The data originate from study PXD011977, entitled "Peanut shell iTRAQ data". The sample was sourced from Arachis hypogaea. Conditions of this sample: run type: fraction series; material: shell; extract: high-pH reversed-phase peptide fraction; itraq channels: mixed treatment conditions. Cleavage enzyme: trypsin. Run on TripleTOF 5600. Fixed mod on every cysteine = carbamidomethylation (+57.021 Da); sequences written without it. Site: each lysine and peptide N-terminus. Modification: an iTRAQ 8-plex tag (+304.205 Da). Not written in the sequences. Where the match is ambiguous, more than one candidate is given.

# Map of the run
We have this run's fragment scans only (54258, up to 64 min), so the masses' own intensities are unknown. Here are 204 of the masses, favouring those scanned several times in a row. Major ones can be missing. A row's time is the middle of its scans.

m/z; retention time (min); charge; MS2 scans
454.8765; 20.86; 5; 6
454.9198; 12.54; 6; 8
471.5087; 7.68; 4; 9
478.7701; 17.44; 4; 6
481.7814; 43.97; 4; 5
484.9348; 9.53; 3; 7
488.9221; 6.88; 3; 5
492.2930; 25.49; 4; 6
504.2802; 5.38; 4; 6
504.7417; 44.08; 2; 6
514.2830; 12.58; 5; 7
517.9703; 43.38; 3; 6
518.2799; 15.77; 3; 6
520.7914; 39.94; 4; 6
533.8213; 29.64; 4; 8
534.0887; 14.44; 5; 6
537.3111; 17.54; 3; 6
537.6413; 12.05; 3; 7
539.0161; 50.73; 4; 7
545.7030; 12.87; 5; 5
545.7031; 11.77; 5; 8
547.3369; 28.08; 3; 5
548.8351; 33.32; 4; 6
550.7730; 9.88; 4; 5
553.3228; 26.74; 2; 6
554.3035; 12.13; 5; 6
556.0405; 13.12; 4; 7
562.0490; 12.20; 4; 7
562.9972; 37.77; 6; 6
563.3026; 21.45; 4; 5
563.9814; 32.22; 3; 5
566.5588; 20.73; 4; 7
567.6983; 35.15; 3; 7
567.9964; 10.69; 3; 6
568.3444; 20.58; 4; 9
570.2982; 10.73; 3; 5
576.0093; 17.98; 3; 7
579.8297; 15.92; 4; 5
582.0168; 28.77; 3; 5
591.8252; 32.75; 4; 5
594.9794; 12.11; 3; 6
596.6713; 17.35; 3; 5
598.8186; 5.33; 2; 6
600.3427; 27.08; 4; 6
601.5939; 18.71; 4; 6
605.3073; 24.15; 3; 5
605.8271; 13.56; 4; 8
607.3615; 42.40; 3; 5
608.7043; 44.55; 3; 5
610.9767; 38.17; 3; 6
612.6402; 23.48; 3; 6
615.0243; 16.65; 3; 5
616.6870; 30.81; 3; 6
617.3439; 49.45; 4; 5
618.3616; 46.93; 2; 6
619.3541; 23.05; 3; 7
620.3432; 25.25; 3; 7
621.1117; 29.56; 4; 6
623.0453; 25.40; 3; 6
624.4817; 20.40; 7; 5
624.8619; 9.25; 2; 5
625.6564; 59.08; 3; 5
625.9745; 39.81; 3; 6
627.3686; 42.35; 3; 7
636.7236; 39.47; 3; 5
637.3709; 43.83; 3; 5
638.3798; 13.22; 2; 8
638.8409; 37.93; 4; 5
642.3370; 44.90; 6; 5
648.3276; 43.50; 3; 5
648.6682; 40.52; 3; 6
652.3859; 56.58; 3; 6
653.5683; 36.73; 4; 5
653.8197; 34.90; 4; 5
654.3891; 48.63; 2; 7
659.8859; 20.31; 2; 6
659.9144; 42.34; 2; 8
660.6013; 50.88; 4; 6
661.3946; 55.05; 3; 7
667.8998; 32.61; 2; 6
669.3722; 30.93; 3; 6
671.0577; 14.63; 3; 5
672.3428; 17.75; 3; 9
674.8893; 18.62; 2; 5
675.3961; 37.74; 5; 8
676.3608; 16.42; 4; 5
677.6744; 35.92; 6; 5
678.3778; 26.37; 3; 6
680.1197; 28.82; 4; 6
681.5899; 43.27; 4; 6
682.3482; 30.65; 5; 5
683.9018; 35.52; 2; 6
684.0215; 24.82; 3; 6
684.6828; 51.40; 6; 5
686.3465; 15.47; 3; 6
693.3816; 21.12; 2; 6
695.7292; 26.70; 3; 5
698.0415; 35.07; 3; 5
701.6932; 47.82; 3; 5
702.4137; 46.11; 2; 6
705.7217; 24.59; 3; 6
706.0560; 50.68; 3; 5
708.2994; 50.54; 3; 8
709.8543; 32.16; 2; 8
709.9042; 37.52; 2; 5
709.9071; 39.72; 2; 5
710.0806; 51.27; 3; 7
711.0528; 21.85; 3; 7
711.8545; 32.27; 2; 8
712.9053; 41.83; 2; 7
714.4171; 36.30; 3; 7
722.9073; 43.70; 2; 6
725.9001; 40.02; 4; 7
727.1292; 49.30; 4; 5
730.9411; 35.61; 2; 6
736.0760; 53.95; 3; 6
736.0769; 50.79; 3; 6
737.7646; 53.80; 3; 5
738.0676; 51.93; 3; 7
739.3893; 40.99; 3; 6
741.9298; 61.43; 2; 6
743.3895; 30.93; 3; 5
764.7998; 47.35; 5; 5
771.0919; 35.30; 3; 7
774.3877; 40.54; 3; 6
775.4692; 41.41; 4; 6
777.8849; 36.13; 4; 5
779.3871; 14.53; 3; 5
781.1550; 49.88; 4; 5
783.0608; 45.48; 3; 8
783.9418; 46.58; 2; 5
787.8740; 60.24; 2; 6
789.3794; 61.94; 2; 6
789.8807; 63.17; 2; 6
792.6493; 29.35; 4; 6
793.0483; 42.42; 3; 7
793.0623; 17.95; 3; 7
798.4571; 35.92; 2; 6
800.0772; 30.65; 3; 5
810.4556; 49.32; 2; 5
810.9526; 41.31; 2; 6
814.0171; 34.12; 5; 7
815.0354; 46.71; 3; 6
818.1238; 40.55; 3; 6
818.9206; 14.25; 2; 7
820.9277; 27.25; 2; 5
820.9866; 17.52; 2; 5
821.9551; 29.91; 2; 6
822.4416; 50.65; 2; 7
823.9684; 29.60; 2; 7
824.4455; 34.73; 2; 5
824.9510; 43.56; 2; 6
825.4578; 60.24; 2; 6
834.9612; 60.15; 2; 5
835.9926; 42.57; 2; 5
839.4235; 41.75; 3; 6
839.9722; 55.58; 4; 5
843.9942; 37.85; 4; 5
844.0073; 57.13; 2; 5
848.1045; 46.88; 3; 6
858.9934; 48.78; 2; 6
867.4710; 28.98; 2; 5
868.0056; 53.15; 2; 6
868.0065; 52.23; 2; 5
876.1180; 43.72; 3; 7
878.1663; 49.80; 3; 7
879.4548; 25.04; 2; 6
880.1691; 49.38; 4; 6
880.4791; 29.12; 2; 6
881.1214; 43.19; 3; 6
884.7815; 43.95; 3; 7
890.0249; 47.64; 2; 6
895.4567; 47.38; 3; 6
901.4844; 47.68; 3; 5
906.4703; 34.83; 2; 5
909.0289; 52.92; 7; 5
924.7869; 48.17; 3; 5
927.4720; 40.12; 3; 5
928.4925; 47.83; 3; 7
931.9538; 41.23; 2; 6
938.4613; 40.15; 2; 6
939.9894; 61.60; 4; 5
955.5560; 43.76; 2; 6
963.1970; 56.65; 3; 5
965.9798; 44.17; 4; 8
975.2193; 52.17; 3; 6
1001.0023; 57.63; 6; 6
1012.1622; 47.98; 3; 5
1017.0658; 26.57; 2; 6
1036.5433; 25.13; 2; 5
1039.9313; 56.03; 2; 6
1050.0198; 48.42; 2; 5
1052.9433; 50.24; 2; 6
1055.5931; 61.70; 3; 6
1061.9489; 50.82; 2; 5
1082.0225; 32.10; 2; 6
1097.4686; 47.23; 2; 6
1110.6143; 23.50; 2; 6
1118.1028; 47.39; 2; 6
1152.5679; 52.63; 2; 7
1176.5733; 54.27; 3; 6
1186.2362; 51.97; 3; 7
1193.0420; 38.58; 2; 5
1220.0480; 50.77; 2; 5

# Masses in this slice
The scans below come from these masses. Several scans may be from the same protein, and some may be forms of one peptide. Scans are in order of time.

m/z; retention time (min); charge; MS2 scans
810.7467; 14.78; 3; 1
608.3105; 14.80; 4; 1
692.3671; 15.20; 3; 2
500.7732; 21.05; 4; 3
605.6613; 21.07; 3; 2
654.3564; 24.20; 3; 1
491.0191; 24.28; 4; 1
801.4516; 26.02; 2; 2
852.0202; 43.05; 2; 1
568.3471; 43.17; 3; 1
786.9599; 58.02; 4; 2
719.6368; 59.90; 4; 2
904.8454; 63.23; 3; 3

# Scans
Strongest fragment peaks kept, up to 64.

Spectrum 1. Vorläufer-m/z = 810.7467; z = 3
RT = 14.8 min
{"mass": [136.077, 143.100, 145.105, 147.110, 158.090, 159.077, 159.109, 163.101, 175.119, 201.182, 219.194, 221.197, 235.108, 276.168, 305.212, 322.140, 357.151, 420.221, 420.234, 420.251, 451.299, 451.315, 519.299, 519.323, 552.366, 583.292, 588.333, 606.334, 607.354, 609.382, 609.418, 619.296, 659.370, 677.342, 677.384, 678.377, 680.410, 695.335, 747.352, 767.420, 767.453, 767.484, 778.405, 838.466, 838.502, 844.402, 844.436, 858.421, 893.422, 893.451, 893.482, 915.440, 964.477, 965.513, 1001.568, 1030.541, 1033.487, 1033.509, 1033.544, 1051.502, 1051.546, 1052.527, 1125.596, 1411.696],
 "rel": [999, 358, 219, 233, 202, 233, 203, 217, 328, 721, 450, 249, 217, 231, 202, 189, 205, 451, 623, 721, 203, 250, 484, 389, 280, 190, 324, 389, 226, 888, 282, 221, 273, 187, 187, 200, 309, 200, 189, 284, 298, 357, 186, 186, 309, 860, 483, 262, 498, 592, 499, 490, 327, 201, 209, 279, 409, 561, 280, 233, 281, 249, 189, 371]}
Annotated peaks: [(136.077, "immonium Y"), (305.212, "intact tag"), (322.140, "SFS internal"), (420.234, "b1"), (451.315, "y1"), (519.299, "b2"), (552.366, "y2"), (588.333, "b3-H2O"), (606.334, "b3"), (609.382, "y3"), (659.370, "b4-H2O"), (677.384, "b4"), (680.410, "y4"), (767.453, "y5"), (778.405, "b5"), (838.502, "y6"), (893.451, "b6"), (964.477, "b7"), (1001.568, "y7"), (1033.509, "b8-H2O"), (1051.502, "b8")]
Potential peptides: {"DVSATDASFSGSYASAGTK": "near certain, 99%"}
From: SAM domain-containing protein (Ahy_A03g011018, A0A445DPB7)

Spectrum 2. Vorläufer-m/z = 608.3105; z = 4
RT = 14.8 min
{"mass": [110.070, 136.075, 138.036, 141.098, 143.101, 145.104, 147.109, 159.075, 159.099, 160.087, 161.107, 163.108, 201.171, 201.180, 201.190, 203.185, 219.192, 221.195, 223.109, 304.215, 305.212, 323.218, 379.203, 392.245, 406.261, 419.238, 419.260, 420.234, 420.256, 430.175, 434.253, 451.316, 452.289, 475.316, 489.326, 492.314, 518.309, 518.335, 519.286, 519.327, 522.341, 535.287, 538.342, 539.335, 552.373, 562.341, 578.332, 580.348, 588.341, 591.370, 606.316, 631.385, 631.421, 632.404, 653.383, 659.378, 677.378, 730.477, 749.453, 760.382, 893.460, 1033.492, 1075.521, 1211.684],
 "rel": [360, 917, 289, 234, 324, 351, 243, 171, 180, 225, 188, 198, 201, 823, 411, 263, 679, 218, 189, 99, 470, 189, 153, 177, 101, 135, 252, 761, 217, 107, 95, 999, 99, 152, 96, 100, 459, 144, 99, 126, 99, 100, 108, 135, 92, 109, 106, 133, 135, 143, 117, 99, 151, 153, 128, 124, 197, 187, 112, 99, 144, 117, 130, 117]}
Same neutral mass as scan 1, in a different charge state and at about the same time. The peaks in common include that scan's b1, b4, b6, y1 and y2.
Annotated peaks: [(136.075, "immonium Y"), (305.212, "intact tag"), (392.245, "a1"), (420.234, "b1"), (451.316, "y1"), (552.373, "y2"), (588.341, "b3-H2O"), (591.370, "y3-H2O"), (659.378, "b4-H2O"), (677.378, "b4"), (749.453, "y5-H2O"), (760.382, "y13-H2O 2+"), (893.460, "b6"), (1033.492, "b8-H2O")]
Potential peptides: {"DVSATDASFSGSYASAGTK": "very likely, 90%"}
From: SAM domain-containing protein (Ahy_A03g011018, A0A445DPB7)

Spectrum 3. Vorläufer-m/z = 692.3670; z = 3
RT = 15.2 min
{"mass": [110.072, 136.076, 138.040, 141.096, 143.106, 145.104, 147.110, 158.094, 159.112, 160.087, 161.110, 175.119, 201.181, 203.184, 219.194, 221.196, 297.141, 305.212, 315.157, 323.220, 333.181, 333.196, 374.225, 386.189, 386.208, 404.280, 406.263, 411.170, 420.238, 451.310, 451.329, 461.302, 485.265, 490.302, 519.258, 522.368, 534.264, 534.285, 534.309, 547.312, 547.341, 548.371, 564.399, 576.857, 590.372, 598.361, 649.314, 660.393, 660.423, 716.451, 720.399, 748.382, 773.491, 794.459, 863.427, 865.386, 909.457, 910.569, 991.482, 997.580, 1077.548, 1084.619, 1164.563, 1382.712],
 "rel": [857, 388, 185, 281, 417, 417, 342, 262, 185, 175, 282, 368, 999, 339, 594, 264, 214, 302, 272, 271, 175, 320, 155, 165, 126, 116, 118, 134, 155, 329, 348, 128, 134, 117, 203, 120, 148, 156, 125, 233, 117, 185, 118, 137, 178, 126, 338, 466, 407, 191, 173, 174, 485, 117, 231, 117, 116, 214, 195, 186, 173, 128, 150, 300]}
Annotated peaks: [(110.072, "immonium H"), (158.094, "y1-NH3"), (175.119, "y1"), (305.212, "intact tag"), (420.238, "b1"), (534.285, "b2"), (547.312, "y5"), (649.314, "b3"), (660.393, "y6"), (748.382, "b4"), (773.491, "y7"), (991.482, "b6"), (997.580, "y9"), (1084.619, "y10")]
Potential peptides: {"N(deam)NDVDQSSHLLTVATR": "very likely, 90%", "NN(deam)DVDQSSHLLTVATR": "long shot, 5%"}
Localization is not certain.
From: Ubiquitin carboxyl-terminal hydrolase (UCH6, M4T4B0)

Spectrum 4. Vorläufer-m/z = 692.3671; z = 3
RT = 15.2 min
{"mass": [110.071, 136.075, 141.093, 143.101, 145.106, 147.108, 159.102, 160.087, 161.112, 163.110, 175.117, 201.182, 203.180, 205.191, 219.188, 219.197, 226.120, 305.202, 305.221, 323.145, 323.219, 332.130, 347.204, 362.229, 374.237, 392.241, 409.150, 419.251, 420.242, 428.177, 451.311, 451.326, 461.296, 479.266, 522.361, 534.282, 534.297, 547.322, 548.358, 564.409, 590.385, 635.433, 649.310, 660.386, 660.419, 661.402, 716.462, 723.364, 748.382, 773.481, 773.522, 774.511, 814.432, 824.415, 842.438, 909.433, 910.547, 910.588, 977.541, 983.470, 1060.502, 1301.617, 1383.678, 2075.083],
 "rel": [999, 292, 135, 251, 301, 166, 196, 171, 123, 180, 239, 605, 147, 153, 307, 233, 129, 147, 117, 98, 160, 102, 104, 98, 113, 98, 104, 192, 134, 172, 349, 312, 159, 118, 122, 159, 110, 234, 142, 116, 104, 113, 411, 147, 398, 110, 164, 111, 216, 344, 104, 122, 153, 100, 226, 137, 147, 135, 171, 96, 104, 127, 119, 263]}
Same precursor as scan 3 and at about the same time. The peaks in common include scan 3's b1, b2, b3, b4, y1, y5 and y7.
Annotated peaks: [(110.071, "immonium H"), (175.117, "y1"), (347.204, "y3"), (392.241, "a1"), (420.242, "b1"), (534.282, "b2"), (534.297, "y10-NH3 2+"), (547.322, "y5"), (649.310, "b3"), (748.382, "b4"), (773.481, "y7"), (910.547, "y8"), (1060.502, "b7-H2O")]
Potential peptides: {"N(deam)NDVDQSSHLLTVATR": "likely, 75%", "NN(deam)DVDQSSHLLTVATR": "long shot, 20%"}
Localization is not certain.
From: Ubiquitin carboxyl-terminal hydrolase (UCH6, M4T4B0)

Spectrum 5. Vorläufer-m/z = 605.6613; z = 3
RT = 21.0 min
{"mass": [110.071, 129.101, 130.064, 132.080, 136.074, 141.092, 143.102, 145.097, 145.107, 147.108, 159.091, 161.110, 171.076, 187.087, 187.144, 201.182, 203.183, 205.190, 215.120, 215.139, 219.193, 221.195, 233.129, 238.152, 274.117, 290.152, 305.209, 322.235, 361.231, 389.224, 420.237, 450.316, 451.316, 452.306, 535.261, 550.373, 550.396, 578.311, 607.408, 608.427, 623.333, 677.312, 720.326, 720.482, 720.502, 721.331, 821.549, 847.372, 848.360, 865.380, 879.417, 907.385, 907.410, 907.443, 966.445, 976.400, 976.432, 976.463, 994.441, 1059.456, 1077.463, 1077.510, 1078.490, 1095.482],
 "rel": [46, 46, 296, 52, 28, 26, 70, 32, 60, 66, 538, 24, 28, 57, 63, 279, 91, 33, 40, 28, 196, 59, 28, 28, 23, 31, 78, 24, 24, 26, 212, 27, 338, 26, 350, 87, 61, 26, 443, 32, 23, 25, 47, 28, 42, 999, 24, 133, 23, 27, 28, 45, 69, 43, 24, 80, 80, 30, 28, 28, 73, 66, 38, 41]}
Annotated peaks: [(159.091, "immonium W"), (187.144, "TL-CO internal"), (215.139, "TL internal"), (274.117, "WS internal"), (420.237, "b1"), (451.316, "y1"), (535.261, "b2"), (550.396, "y2"), (578.311, "a3"), (607.408, "y3"), (720.502, "y4"), (721.331, "b4"), (821.549, "y5"), (879.417, "a5"), (907.410, "b5"), (966.445, "a6"), (976.432, "b6-H2O"), (994.441, "b6"), (1077.463, "b7-H2O"), (1095.482, "b7")]
Potential peptides: {"DDADWSTLGVK": "near certain, 99%"}
From: Ubiquitin carboxyl-terminal hydrolase (UCH6, M4T4B0)

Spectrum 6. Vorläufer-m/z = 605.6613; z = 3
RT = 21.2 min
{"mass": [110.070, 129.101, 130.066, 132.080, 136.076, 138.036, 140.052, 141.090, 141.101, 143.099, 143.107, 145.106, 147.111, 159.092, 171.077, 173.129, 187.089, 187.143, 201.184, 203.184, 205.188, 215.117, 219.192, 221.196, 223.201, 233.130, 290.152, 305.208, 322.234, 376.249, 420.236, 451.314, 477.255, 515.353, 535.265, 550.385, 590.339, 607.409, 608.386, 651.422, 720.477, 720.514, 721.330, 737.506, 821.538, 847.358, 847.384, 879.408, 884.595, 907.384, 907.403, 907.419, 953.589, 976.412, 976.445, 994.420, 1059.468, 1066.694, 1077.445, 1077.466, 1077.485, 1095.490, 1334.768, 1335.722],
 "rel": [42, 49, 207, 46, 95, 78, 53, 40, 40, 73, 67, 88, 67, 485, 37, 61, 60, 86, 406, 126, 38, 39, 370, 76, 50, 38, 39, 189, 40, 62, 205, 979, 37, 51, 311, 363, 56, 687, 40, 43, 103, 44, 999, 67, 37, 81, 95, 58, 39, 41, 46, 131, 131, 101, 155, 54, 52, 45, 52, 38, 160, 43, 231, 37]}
The same precursor as scan 5 and at about the same time. The peaks in common include scan 5's b2, b4, b5, b7, y1, y2, y3 and y5.
Annotated peaks: [(159.092, "immonium W"), (420.236, "b1"), (451.314, "y1"), (535.265, "b2"), (550.385, "y2"), (607.409, "y3"), (721.330, "b4"), (821.538, "y5"), (879.408, "a5"), (907.403, "b5"), (976.445, "b6-H2O"), (1077.485, "b7-H2O"), (1095.490, "b7")]
Potential peptides: {"DDADWSTLGVK": "near certain, 99%"}
From: Ubiquitin carboxyl-terminal hydrolase (UCH6, M4T4B0)

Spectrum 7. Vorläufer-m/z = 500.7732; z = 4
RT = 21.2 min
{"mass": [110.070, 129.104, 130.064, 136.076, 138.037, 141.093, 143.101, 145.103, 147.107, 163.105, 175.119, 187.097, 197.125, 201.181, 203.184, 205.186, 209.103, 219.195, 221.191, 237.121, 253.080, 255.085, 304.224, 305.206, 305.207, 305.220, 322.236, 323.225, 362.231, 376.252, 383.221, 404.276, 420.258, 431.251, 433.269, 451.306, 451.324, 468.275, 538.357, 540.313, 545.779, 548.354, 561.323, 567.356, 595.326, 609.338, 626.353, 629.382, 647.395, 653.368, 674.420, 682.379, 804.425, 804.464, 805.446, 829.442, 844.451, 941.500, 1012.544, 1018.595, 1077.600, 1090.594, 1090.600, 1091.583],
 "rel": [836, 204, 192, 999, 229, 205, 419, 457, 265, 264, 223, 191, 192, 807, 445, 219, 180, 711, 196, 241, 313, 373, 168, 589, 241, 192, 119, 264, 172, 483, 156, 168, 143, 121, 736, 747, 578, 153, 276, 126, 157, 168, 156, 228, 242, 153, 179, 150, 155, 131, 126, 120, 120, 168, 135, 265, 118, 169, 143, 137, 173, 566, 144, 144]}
Annotated peaks: none made
Potential peptides: unknown

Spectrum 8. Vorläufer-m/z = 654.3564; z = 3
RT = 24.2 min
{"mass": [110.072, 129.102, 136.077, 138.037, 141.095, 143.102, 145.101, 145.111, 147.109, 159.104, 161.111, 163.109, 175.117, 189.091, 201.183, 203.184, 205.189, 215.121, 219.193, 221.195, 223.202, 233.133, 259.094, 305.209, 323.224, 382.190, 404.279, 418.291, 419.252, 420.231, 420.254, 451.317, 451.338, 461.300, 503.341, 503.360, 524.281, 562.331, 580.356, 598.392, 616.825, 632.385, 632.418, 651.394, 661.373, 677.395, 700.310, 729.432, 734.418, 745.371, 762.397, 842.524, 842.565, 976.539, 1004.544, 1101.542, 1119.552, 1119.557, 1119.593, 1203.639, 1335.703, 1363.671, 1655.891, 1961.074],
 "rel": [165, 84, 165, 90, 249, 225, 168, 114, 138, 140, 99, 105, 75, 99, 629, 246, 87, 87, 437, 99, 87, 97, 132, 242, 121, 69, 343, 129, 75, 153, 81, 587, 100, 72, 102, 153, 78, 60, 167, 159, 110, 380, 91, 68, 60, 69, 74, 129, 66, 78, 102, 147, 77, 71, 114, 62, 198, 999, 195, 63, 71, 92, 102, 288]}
Annotated peaks: [(420.231, "b1"), (451.317, "y1"), (598.392, "y2"), (616.825, "b8 2+"), (729.432, "y3"), (745.371, "b4-NH3"), (762.397, "b4"), (842.524, "y4"), (976.539, "a6"), (1004.544, "b6"), (1101.542, "b7-H2O"), (1119.557, "b7"), (1363.671, "b9")]
Potential peptides: {"DRGELEDIMFK": "near certain, 99%"}
From: Uncharacterized protein (Ahy_A08g037583, A0A445BRA4)

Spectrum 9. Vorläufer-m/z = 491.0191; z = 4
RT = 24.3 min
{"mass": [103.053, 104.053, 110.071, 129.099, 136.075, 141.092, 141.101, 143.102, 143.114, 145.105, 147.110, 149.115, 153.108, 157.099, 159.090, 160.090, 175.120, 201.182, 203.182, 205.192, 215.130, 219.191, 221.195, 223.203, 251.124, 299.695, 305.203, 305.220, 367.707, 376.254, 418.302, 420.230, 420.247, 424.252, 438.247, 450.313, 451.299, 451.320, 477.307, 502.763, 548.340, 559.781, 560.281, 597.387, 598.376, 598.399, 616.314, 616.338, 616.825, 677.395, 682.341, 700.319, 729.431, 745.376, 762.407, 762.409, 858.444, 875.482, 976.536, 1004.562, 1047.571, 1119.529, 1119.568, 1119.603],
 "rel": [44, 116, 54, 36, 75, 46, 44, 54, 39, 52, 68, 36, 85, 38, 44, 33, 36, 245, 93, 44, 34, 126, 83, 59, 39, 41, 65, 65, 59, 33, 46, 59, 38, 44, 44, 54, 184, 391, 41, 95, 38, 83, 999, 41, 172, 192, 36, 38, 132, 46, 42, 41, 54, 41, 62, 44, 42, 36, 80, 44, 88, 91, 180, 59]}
The same neutral mass as scan 8, at another charge and at about the same time. Shared peaks include scan 8's b4, b7, b8 2+, y1 and y3.
Annotated peaks: [(104.053, "immonium M"), (299.695, "y2 2+"), (420.247, "b1"), (438.247, "b5 2+"), (451.320, "y1"), (502.763, "b6 2+"), (548.340, "a2"), (560.281, "b7 2+"), (598.376, "y2"), (616.338, "b3-NH3"), (616.825, "b8 2+"), (682.341, "b9 2+"), (729.431, "y3"), (745.376, "b4-NH3"), (762.407, "b4"), (762.409, "y10-H2O 2+"), (875.482, "b5"), (1119.568, "b7")]
Potential peptides: {"DRGELEDIMFK": "near certain, 99%"}
From: Uncharacterized protein (Ahy_A08g037583, A0A445BRA4)

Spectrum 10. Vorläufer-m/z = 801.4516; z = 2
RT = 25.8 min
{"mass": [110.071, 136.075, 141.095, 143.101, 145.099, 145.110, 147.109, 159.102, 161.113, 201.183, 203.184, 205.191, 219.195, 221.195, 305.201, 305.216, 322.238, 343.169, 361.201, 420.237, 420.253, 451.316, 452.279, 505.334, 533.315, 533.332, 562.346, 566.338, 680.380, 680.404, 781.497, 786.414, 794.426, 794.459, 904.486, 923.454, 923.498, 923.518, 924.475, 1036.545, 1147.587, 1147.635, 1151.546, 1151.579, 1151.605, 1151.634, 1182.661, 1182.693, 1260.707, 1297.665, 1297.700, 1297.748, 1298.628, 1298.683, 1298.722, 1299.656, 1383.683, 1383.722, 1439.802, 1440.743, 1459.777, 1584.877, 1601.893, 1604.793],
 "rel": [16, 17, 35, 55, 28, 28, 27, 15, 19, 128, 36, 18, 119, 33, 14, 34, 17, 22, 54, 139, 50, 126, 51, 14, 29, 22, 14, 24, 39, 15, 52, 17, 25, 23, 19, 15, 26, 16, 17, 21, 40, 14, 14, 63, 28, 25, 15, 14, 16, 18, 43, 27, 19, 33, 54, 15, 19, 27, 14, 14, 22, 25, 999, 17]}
Annotated peaks: [(420.237, "b1"), (451.316, "y1"), (505.334, "a2"), (533.332, "b2"), (566.338, "y2"), (680.404, "b3"), (794.426, "b4"), (904.486, "y5-H2O"), (923.454, "b5"), (1036.545, "b6"), (1151.579, "b7"), (1182.661, "y7"), (1601.893, "precursor")]
Potential peptides: {"DLFNELDK": "near certain, 98%"}
From: Ubiquitin carboxyl-terminal hydrolase (UCH6, M4T4B0)

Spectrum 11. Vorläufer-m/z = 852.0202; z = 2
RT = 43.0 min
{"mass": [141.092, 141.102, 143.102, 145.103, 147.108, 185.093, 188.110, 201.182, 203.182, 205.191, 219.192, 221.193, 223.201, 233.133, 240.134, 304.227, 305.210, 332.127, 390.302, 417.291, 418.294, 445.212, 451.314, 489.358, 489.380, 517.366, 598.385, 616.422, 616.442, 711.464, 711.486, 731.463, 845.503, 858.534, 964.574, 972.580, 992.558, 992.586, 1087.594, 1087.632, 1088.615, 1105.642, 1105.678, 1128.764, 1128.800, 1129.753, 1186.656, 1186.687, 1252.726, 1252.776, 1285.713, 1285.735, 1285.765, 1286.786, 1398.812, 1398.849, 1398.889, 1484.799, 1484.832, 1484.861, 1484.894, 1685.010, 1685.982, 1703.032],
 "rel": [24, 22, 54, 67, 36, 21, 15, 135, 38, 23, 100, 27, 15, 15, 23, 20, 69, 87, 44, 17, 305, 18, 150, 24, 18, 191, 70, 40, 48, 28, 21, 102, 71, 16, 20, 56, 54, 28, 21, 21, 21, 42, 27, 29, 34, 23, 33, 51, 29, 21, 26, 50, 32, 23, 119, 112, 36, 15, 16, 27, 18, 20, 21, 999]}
Annotated peaks: [(305.210, "intact tag"), (390.302, "a1"), (418.294, "b1"), (451.314, "y1"), (517.366, "b2"), (598.385, "y2"), (616.442, "b3"), (711.464, "y3"), (731.463, "b4"), (845.503, "b5"), (858.534, "y4"), (964.574, "a6"), (972.580, "y5"), (992.558, "b6"), (1087.594, "y6"), (1087.632, "b7-H2O"), (1088.615, "b7-NH3"), (1105.642, "b7"), (1186.687, "y7"), (1252.726, "b8"), (1285.735, "y8"), (1703.032, "precursor")]
Potential peptides: {"LVVDNFLFK": "near certain, 99%"}
From: isopentenyl-diphosphate Delta-isomerase (Ahy_B04g073671, A0A444ZR15)

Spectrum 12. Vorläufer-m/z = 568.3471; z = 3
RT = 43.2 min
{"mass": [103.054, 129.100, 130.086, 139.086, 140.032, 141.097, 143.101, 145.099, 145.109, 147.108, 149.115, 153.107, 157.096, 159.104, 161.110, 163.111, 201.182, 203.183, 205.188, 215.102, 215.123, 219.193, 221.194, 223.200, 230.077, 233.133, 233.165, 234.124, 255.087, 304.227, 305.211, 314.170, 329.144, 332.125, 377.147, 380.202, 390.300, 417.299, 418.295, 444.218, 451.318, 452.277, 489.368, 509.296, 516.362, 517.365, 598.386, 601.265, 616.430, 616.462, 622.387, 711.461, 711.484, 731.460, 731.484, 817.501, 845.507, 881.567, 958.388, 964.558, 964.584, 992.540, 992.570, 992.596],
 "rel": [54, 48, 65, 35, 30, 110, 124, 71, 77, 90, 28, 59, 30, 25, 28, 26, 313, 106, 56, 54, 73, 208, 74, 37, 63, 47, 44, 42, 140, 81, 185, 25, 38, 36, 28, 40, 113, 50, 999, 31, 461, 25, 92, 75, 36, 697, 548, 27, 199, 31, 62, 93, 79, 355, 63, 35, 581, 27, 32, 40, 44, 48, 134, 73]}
Same neutral mass as scan 11, in a different charge state and at about the same time. Recurring here: that scan's b2, b3, b4, b5, b6, y1, y2 and y3.
Annotated peaks: [(215.102, "VD internal"), (230.077, "DN internal"), (305.211, "intact tag"), (314.170, "VVD internal"), (329.144, "VDN internal"), (377.147, "DNF internal"), (390.300, "a1"), (418.295, "b1"), (451.318, "y1"), (489.368, "a2"), (517.365, "b2"), (598.386, "y2"), (616.430, "b3"), (711.461, "y3"), (731.460, "b4"), (845.507, "b5"), (992.570, "b6")]
Potential peptides: {"LVVDNFLFK": "near certain, 99%"}
From: isopentenyl-diphosphate Delta-isomerase (Ahy_B04g073671, A0A444ZR15)

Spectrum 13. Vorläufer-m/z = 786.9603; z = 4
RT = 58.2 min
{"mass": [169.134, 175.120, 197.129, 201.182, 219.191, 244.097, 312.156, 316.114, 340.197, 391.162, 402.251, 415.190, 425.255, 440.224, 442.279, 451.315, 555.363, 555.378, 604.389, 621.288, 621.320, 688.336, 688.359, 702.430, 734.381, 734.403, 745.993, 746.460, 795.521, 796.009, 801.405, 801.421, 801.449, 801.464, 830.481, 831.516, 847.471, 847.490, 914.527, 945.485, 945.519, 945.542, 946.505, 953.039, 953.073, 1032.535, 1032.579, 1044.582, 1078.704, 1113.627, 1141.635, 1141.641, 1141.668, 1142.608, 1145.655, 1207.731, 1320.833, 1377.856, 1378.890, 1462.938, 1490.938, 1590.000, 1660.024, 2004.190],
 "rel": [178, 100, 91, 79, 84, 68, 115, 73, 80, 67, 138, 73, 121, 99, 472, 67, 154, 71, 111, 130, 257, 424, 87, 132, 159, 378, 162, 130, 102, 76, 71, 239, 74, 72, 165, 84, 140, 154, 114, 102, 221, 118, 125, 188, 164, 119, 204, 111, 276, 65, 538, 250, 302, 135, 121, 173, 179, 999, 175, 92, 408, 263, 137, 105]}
Annotated peaks: [(169.134, "VP-CO internal"), (175.120, "y1"), (197.129, "VP internal"), (312.156, "DVP internal"), (316.114, "AED internal"), (391.162, "DQF internal"), (425.255, "y4-NH3"), (442.279, "y4"), (555.363, "y5"), (604.389, "b5 2+"), (702.430, "y6"), (734.381, "y13-NH3 2+"), (795.521, "b9 2+"), (830.481, "y7"), (945.519, "y8"), (953.073, "b12 2+"), (1044.582, "y9"), (1078.704, "b4"), (1141.635, "y10"), (1207.731, "b5"), (1320.833, "b6"), (1377.856, "b7"), (1462.938, "a8"), (1490.938, "b8"), (1590.000, "b9"), (2004.190, "b13")]
Potential peptides: {"KLLDELGIVAEDVPVDQFLPLGR": "near certain, 99%"}
From: isopentenyl-diphosphate Delta-isomerase (Ahy_B04g073671, A0A444ZR15)

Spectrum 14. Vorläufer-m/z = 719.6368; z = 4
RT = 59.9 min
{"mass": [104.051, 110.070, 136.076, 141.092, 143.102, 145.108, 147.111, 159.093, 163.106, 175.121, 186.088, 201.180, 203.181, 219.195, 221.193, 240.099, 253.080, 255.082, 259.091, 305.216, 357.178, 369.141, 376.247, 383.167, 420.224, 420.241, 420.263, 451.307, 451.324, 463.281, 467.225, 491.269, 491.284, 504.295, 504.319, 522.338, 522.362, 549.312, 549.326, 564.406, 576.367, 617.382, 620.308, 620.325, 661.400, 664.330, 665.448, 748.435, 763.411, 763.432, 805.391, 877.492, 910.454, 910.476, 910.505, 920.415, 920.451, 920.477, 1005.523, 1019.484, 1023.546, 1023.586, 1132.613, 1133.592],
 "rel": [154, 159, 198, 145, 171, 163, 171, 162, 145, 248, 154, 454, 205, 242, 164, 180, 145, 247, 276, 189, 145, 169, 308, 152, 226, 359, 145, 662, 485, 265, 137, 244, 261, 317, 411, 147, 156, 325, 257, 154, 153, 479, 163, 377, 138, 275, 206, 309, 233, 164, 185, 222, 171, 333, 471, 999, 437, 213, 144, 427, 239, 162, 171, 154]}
Annotated peaks: [(104.051, "immonium M"), (376.247, "b1"), (451.324, "y1"), (564.406, "y2"), (617.382, "b3"), (665.448, "y3"), (748.435, "b4"), (877.492, "b5"), (1005.523, "b6"), (1133.592, "b7")]
Potential peptides: {"AQLMEQQFQQEVMMLATLK": "near certain, 99%"}
From: non-specific serine/threonine protein kinase (Ahy_A05g023424, A0A444YZ58)

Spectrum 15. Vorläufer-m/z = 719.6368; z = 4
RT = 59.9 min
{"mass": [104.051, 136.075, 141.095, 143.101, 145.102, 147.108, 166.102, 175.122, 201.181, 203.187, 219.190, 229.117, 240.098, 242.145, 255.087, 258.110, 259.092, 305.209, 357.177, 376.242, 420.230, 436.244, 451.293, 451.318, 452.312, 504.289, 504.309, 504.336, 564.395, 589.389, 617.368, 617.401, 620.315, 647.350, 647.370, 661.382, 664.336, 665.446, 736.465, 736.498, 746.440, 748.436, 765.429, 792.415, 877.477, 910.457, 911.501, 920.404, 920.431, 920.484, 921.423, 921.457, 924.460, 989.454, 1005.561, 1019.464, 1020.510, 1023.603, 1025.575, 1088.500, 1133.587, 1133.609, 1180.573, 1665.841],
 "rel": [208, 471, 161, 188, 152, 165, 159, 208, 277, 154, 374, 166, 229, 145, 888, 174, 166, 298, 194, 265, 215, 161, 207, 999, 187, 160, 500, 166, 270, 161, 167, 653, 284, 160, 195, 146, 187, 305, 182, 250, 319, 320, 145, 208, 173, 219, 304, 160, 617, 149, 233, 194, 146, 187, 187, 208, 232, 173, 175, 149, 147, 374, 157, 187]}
Same precursor as scan 14 and at about the same time. Recurring here: that scan's b4, b5, b7, y1, y2 and y3.
Annotated peaks: [(104.051, "immonium M"), (357.177, "QEV internal"), (451.318, "y1"), (504.309, "b2"), (564.395, "y2"), (589.389, "a3"), (617.401, "b3"), (661.382, "y9-H2O 2+"), (665.446, "y3"), (736.498, "y4"), (748.436, "b4"), (877.477, "b5"), (1133.587, "b7"), (1665.841, "b11")]
Potential peptides: {"AQLMEQQFQQEVMMLATLK": "near certain, 99%"}
From: non-specific serine/threonine protein kinase (Ahy_A05g023424, A0A444YZ58)

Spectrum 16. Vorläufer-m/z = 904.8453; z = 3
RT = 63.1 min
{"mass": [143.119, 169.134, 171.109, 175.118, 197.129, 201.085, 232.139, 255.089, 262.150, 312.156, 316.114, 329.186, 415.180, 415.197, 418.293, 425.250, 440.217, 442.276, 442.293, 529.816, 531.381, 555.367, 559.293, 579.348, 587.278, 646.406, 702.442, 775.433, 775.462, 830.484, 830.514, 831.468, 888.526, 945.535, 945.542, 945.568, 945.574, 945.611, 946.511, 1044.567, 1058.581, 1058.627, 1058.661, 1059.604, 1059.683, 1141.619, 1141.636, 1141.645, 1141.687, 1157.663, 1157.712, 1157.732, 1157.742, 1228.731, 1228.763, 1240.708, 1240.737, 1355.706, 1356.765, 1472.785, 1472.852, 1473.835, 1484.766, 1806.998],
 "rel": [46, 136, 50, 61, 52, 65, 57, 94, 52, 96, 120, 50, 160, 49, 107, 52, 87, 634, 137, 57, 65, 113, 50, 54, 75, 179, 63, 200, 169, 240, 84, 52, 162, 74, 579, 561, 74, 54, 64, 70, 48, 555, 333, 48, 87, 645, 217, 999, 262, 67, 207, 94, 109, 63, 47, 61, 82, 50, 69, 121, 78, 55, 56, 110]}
Relative to scan 13, this peptide measures about 432.30 Da lighter. The peaks in common include scan 13's y1, y4, y5, y6, y7, y9 and y10. Moved by the same mass: scan 13's b4 to 646.406 (b3 here), b6 to 888.526 (b5 here), b7 to 945.568 (b6 here), b8 to 1058.627 (b7 here), b9 to 1157.712 (b8 here).
Annotated peaks: [(169.134, "VP-CO internal"), (175.118, "y1"), (197.129, "VP internal"), (201.085, "AE internal"), (232.139, "y2"), (312.156, "DVP internal"), (316.114, "AED internal"), (415.180, "DELG internal"), (418.293, "b1"), (425.250, "y4-NH3"), (442.276, "y4"), (531.381, "b2"), (555.367, "y5"), (587.278, "PVDQF internal"), (646.406, "b3"), (702.442, "y6"), (775.462, "b4"), (830.484, "y7"), (888.526, "b5"), (945.568, "b6"), (1044.567, "y9"), (1058.627, "b7"), (1141.636, "y10"), (1157.712, "b8"), (1228.731, "b9"), (1240.708, "y11"), (1355.706, "y12"), (1484.766, "y13"), (1806.998, "y17-H2O")]
Potential peptides: {"LLDELGIVAEDVPVDQFLPLGR": "near certain, 99%"}
From: isopentenyl-diphosphate Delta-isomerase (Ahy_B04g073671, A0A444ZR15)

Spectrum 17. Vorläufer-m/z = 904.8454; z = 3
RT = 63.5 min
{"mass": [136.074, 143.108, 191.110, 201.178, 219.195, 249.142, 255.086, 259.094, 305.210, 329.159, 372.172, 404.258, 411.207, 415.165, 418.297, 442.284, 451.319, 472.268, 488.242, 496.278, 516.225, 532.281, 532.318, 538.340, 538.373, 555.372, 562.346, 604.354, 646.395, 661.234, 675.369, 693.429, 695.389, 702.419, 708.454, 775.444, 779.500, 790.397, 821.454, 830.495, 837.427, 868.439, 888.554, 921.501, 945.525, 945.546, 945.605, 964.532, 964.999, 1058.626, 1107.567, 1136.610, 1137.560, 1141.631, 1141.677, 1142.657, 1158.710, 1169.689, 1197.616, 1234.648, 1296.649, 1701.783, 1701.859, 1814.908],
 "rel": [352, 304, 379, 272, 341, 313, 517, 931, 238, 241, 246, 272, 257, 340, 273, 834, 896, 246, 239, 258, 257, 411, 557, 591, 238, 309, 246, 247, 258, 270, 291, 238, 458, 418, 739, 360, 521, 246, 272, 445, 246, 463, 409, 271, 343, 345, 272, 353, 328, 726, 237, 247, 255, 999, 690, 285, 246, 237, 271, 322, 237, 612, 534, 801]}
Same precursor as scan 16 and at about the same time. Recurring here: that scan's b1, b3, b4, b7, y4, y5, y7 and y10.
Annotated peaks: [(305.210, "intact tag"), (418.297, "b1"), (442.284, "y4"), (538.340, "y5-NH3"), (555.372, "y5"), (646.395, "b3"), (702.419, "y6"), (775.444, "b4"), (830.495, "y7"), (945.525, "y8"), (945.546, "b6"), (1058.626, "b7"), (1141.631, "y10")]
Potential peptides: {"LLDELGIVAEDVPVDQFLPLGR": "near certain, 99%"}
From: isopentenyl-diphosphate Delta-isomerase (Ahy_B04g073671, A0A444ZR15)

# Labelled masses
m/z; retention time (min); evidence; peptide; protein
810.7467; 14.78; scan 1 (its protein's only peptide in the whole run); DVSATDASFSGSYASAGTK; SAM domain-containing protein (A0A445DPB7) (rests on one peptide)
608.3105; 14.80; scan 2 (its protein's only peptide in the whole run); DVSATDASFSGSYASAGTK; SAM domain-containing protein (A0A445DPB7) (rests on one peptide)
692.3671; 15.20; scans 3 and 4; N(deam)NDVDQSSHLLTVATR (site uncertain); UCH6
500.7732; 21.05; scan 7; unknown; -
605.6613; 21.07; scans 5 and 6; DDADWSTLGVK; UCH6
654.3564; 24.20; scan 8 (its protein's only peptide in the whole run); DRGELEDIMFK; Uncharacterized protein (A0A445BRA4) (rests on one peptide)
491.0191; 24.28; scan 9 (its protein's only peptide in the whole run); DRGELEDIMFK; Uncharacterized protein (A0A445BRA4) (rests on one peptide)
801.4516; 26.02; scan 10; DLFNELDK; UCH6
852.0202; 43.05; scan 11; LVVDNFLFK; isopentenyl-diphosphate Delta-isomerase (A0A444ZR15)
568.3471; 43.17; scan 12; LVVDNFLFK; isopentenyl-diphosphate Delta-isomerase (A0A444ZR15)
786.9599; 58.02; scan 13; KLLDELGIVAEDVPVDQFLPLGR; isopentenyl-diphosphate Delta-isomerase (A0A444ZR15)
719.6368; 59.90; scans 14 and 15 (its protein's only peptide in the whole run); AQLMEQQFQQEVMMLATLK; non-specific serine/threonine protein kinase (A0A444YZ58) (rests on one peptide)
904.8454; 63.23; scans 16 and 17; LLDELGIVAEDVPVDQFLPLGR; isopentenyl-diphosphate Delta-isomerase (A0A444ZR15)

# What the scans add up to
- Scans 3, 4, 5, 6 and 10: 3 peptides of Ubiquitin carboxyl-terminal hydrolase (UCH6, M4T4B0). These scans cover residues 53-63 and 141-164 of its 480 residues.
- Scans 11, 12, 13, 16 and 17: 3 peptides of isopentenyl-diphosphate Delta-isomerase (Ahy_B04g073671, A0A444ZR15). These scans cover residues 192-214 and 282-290 of its 313 residues.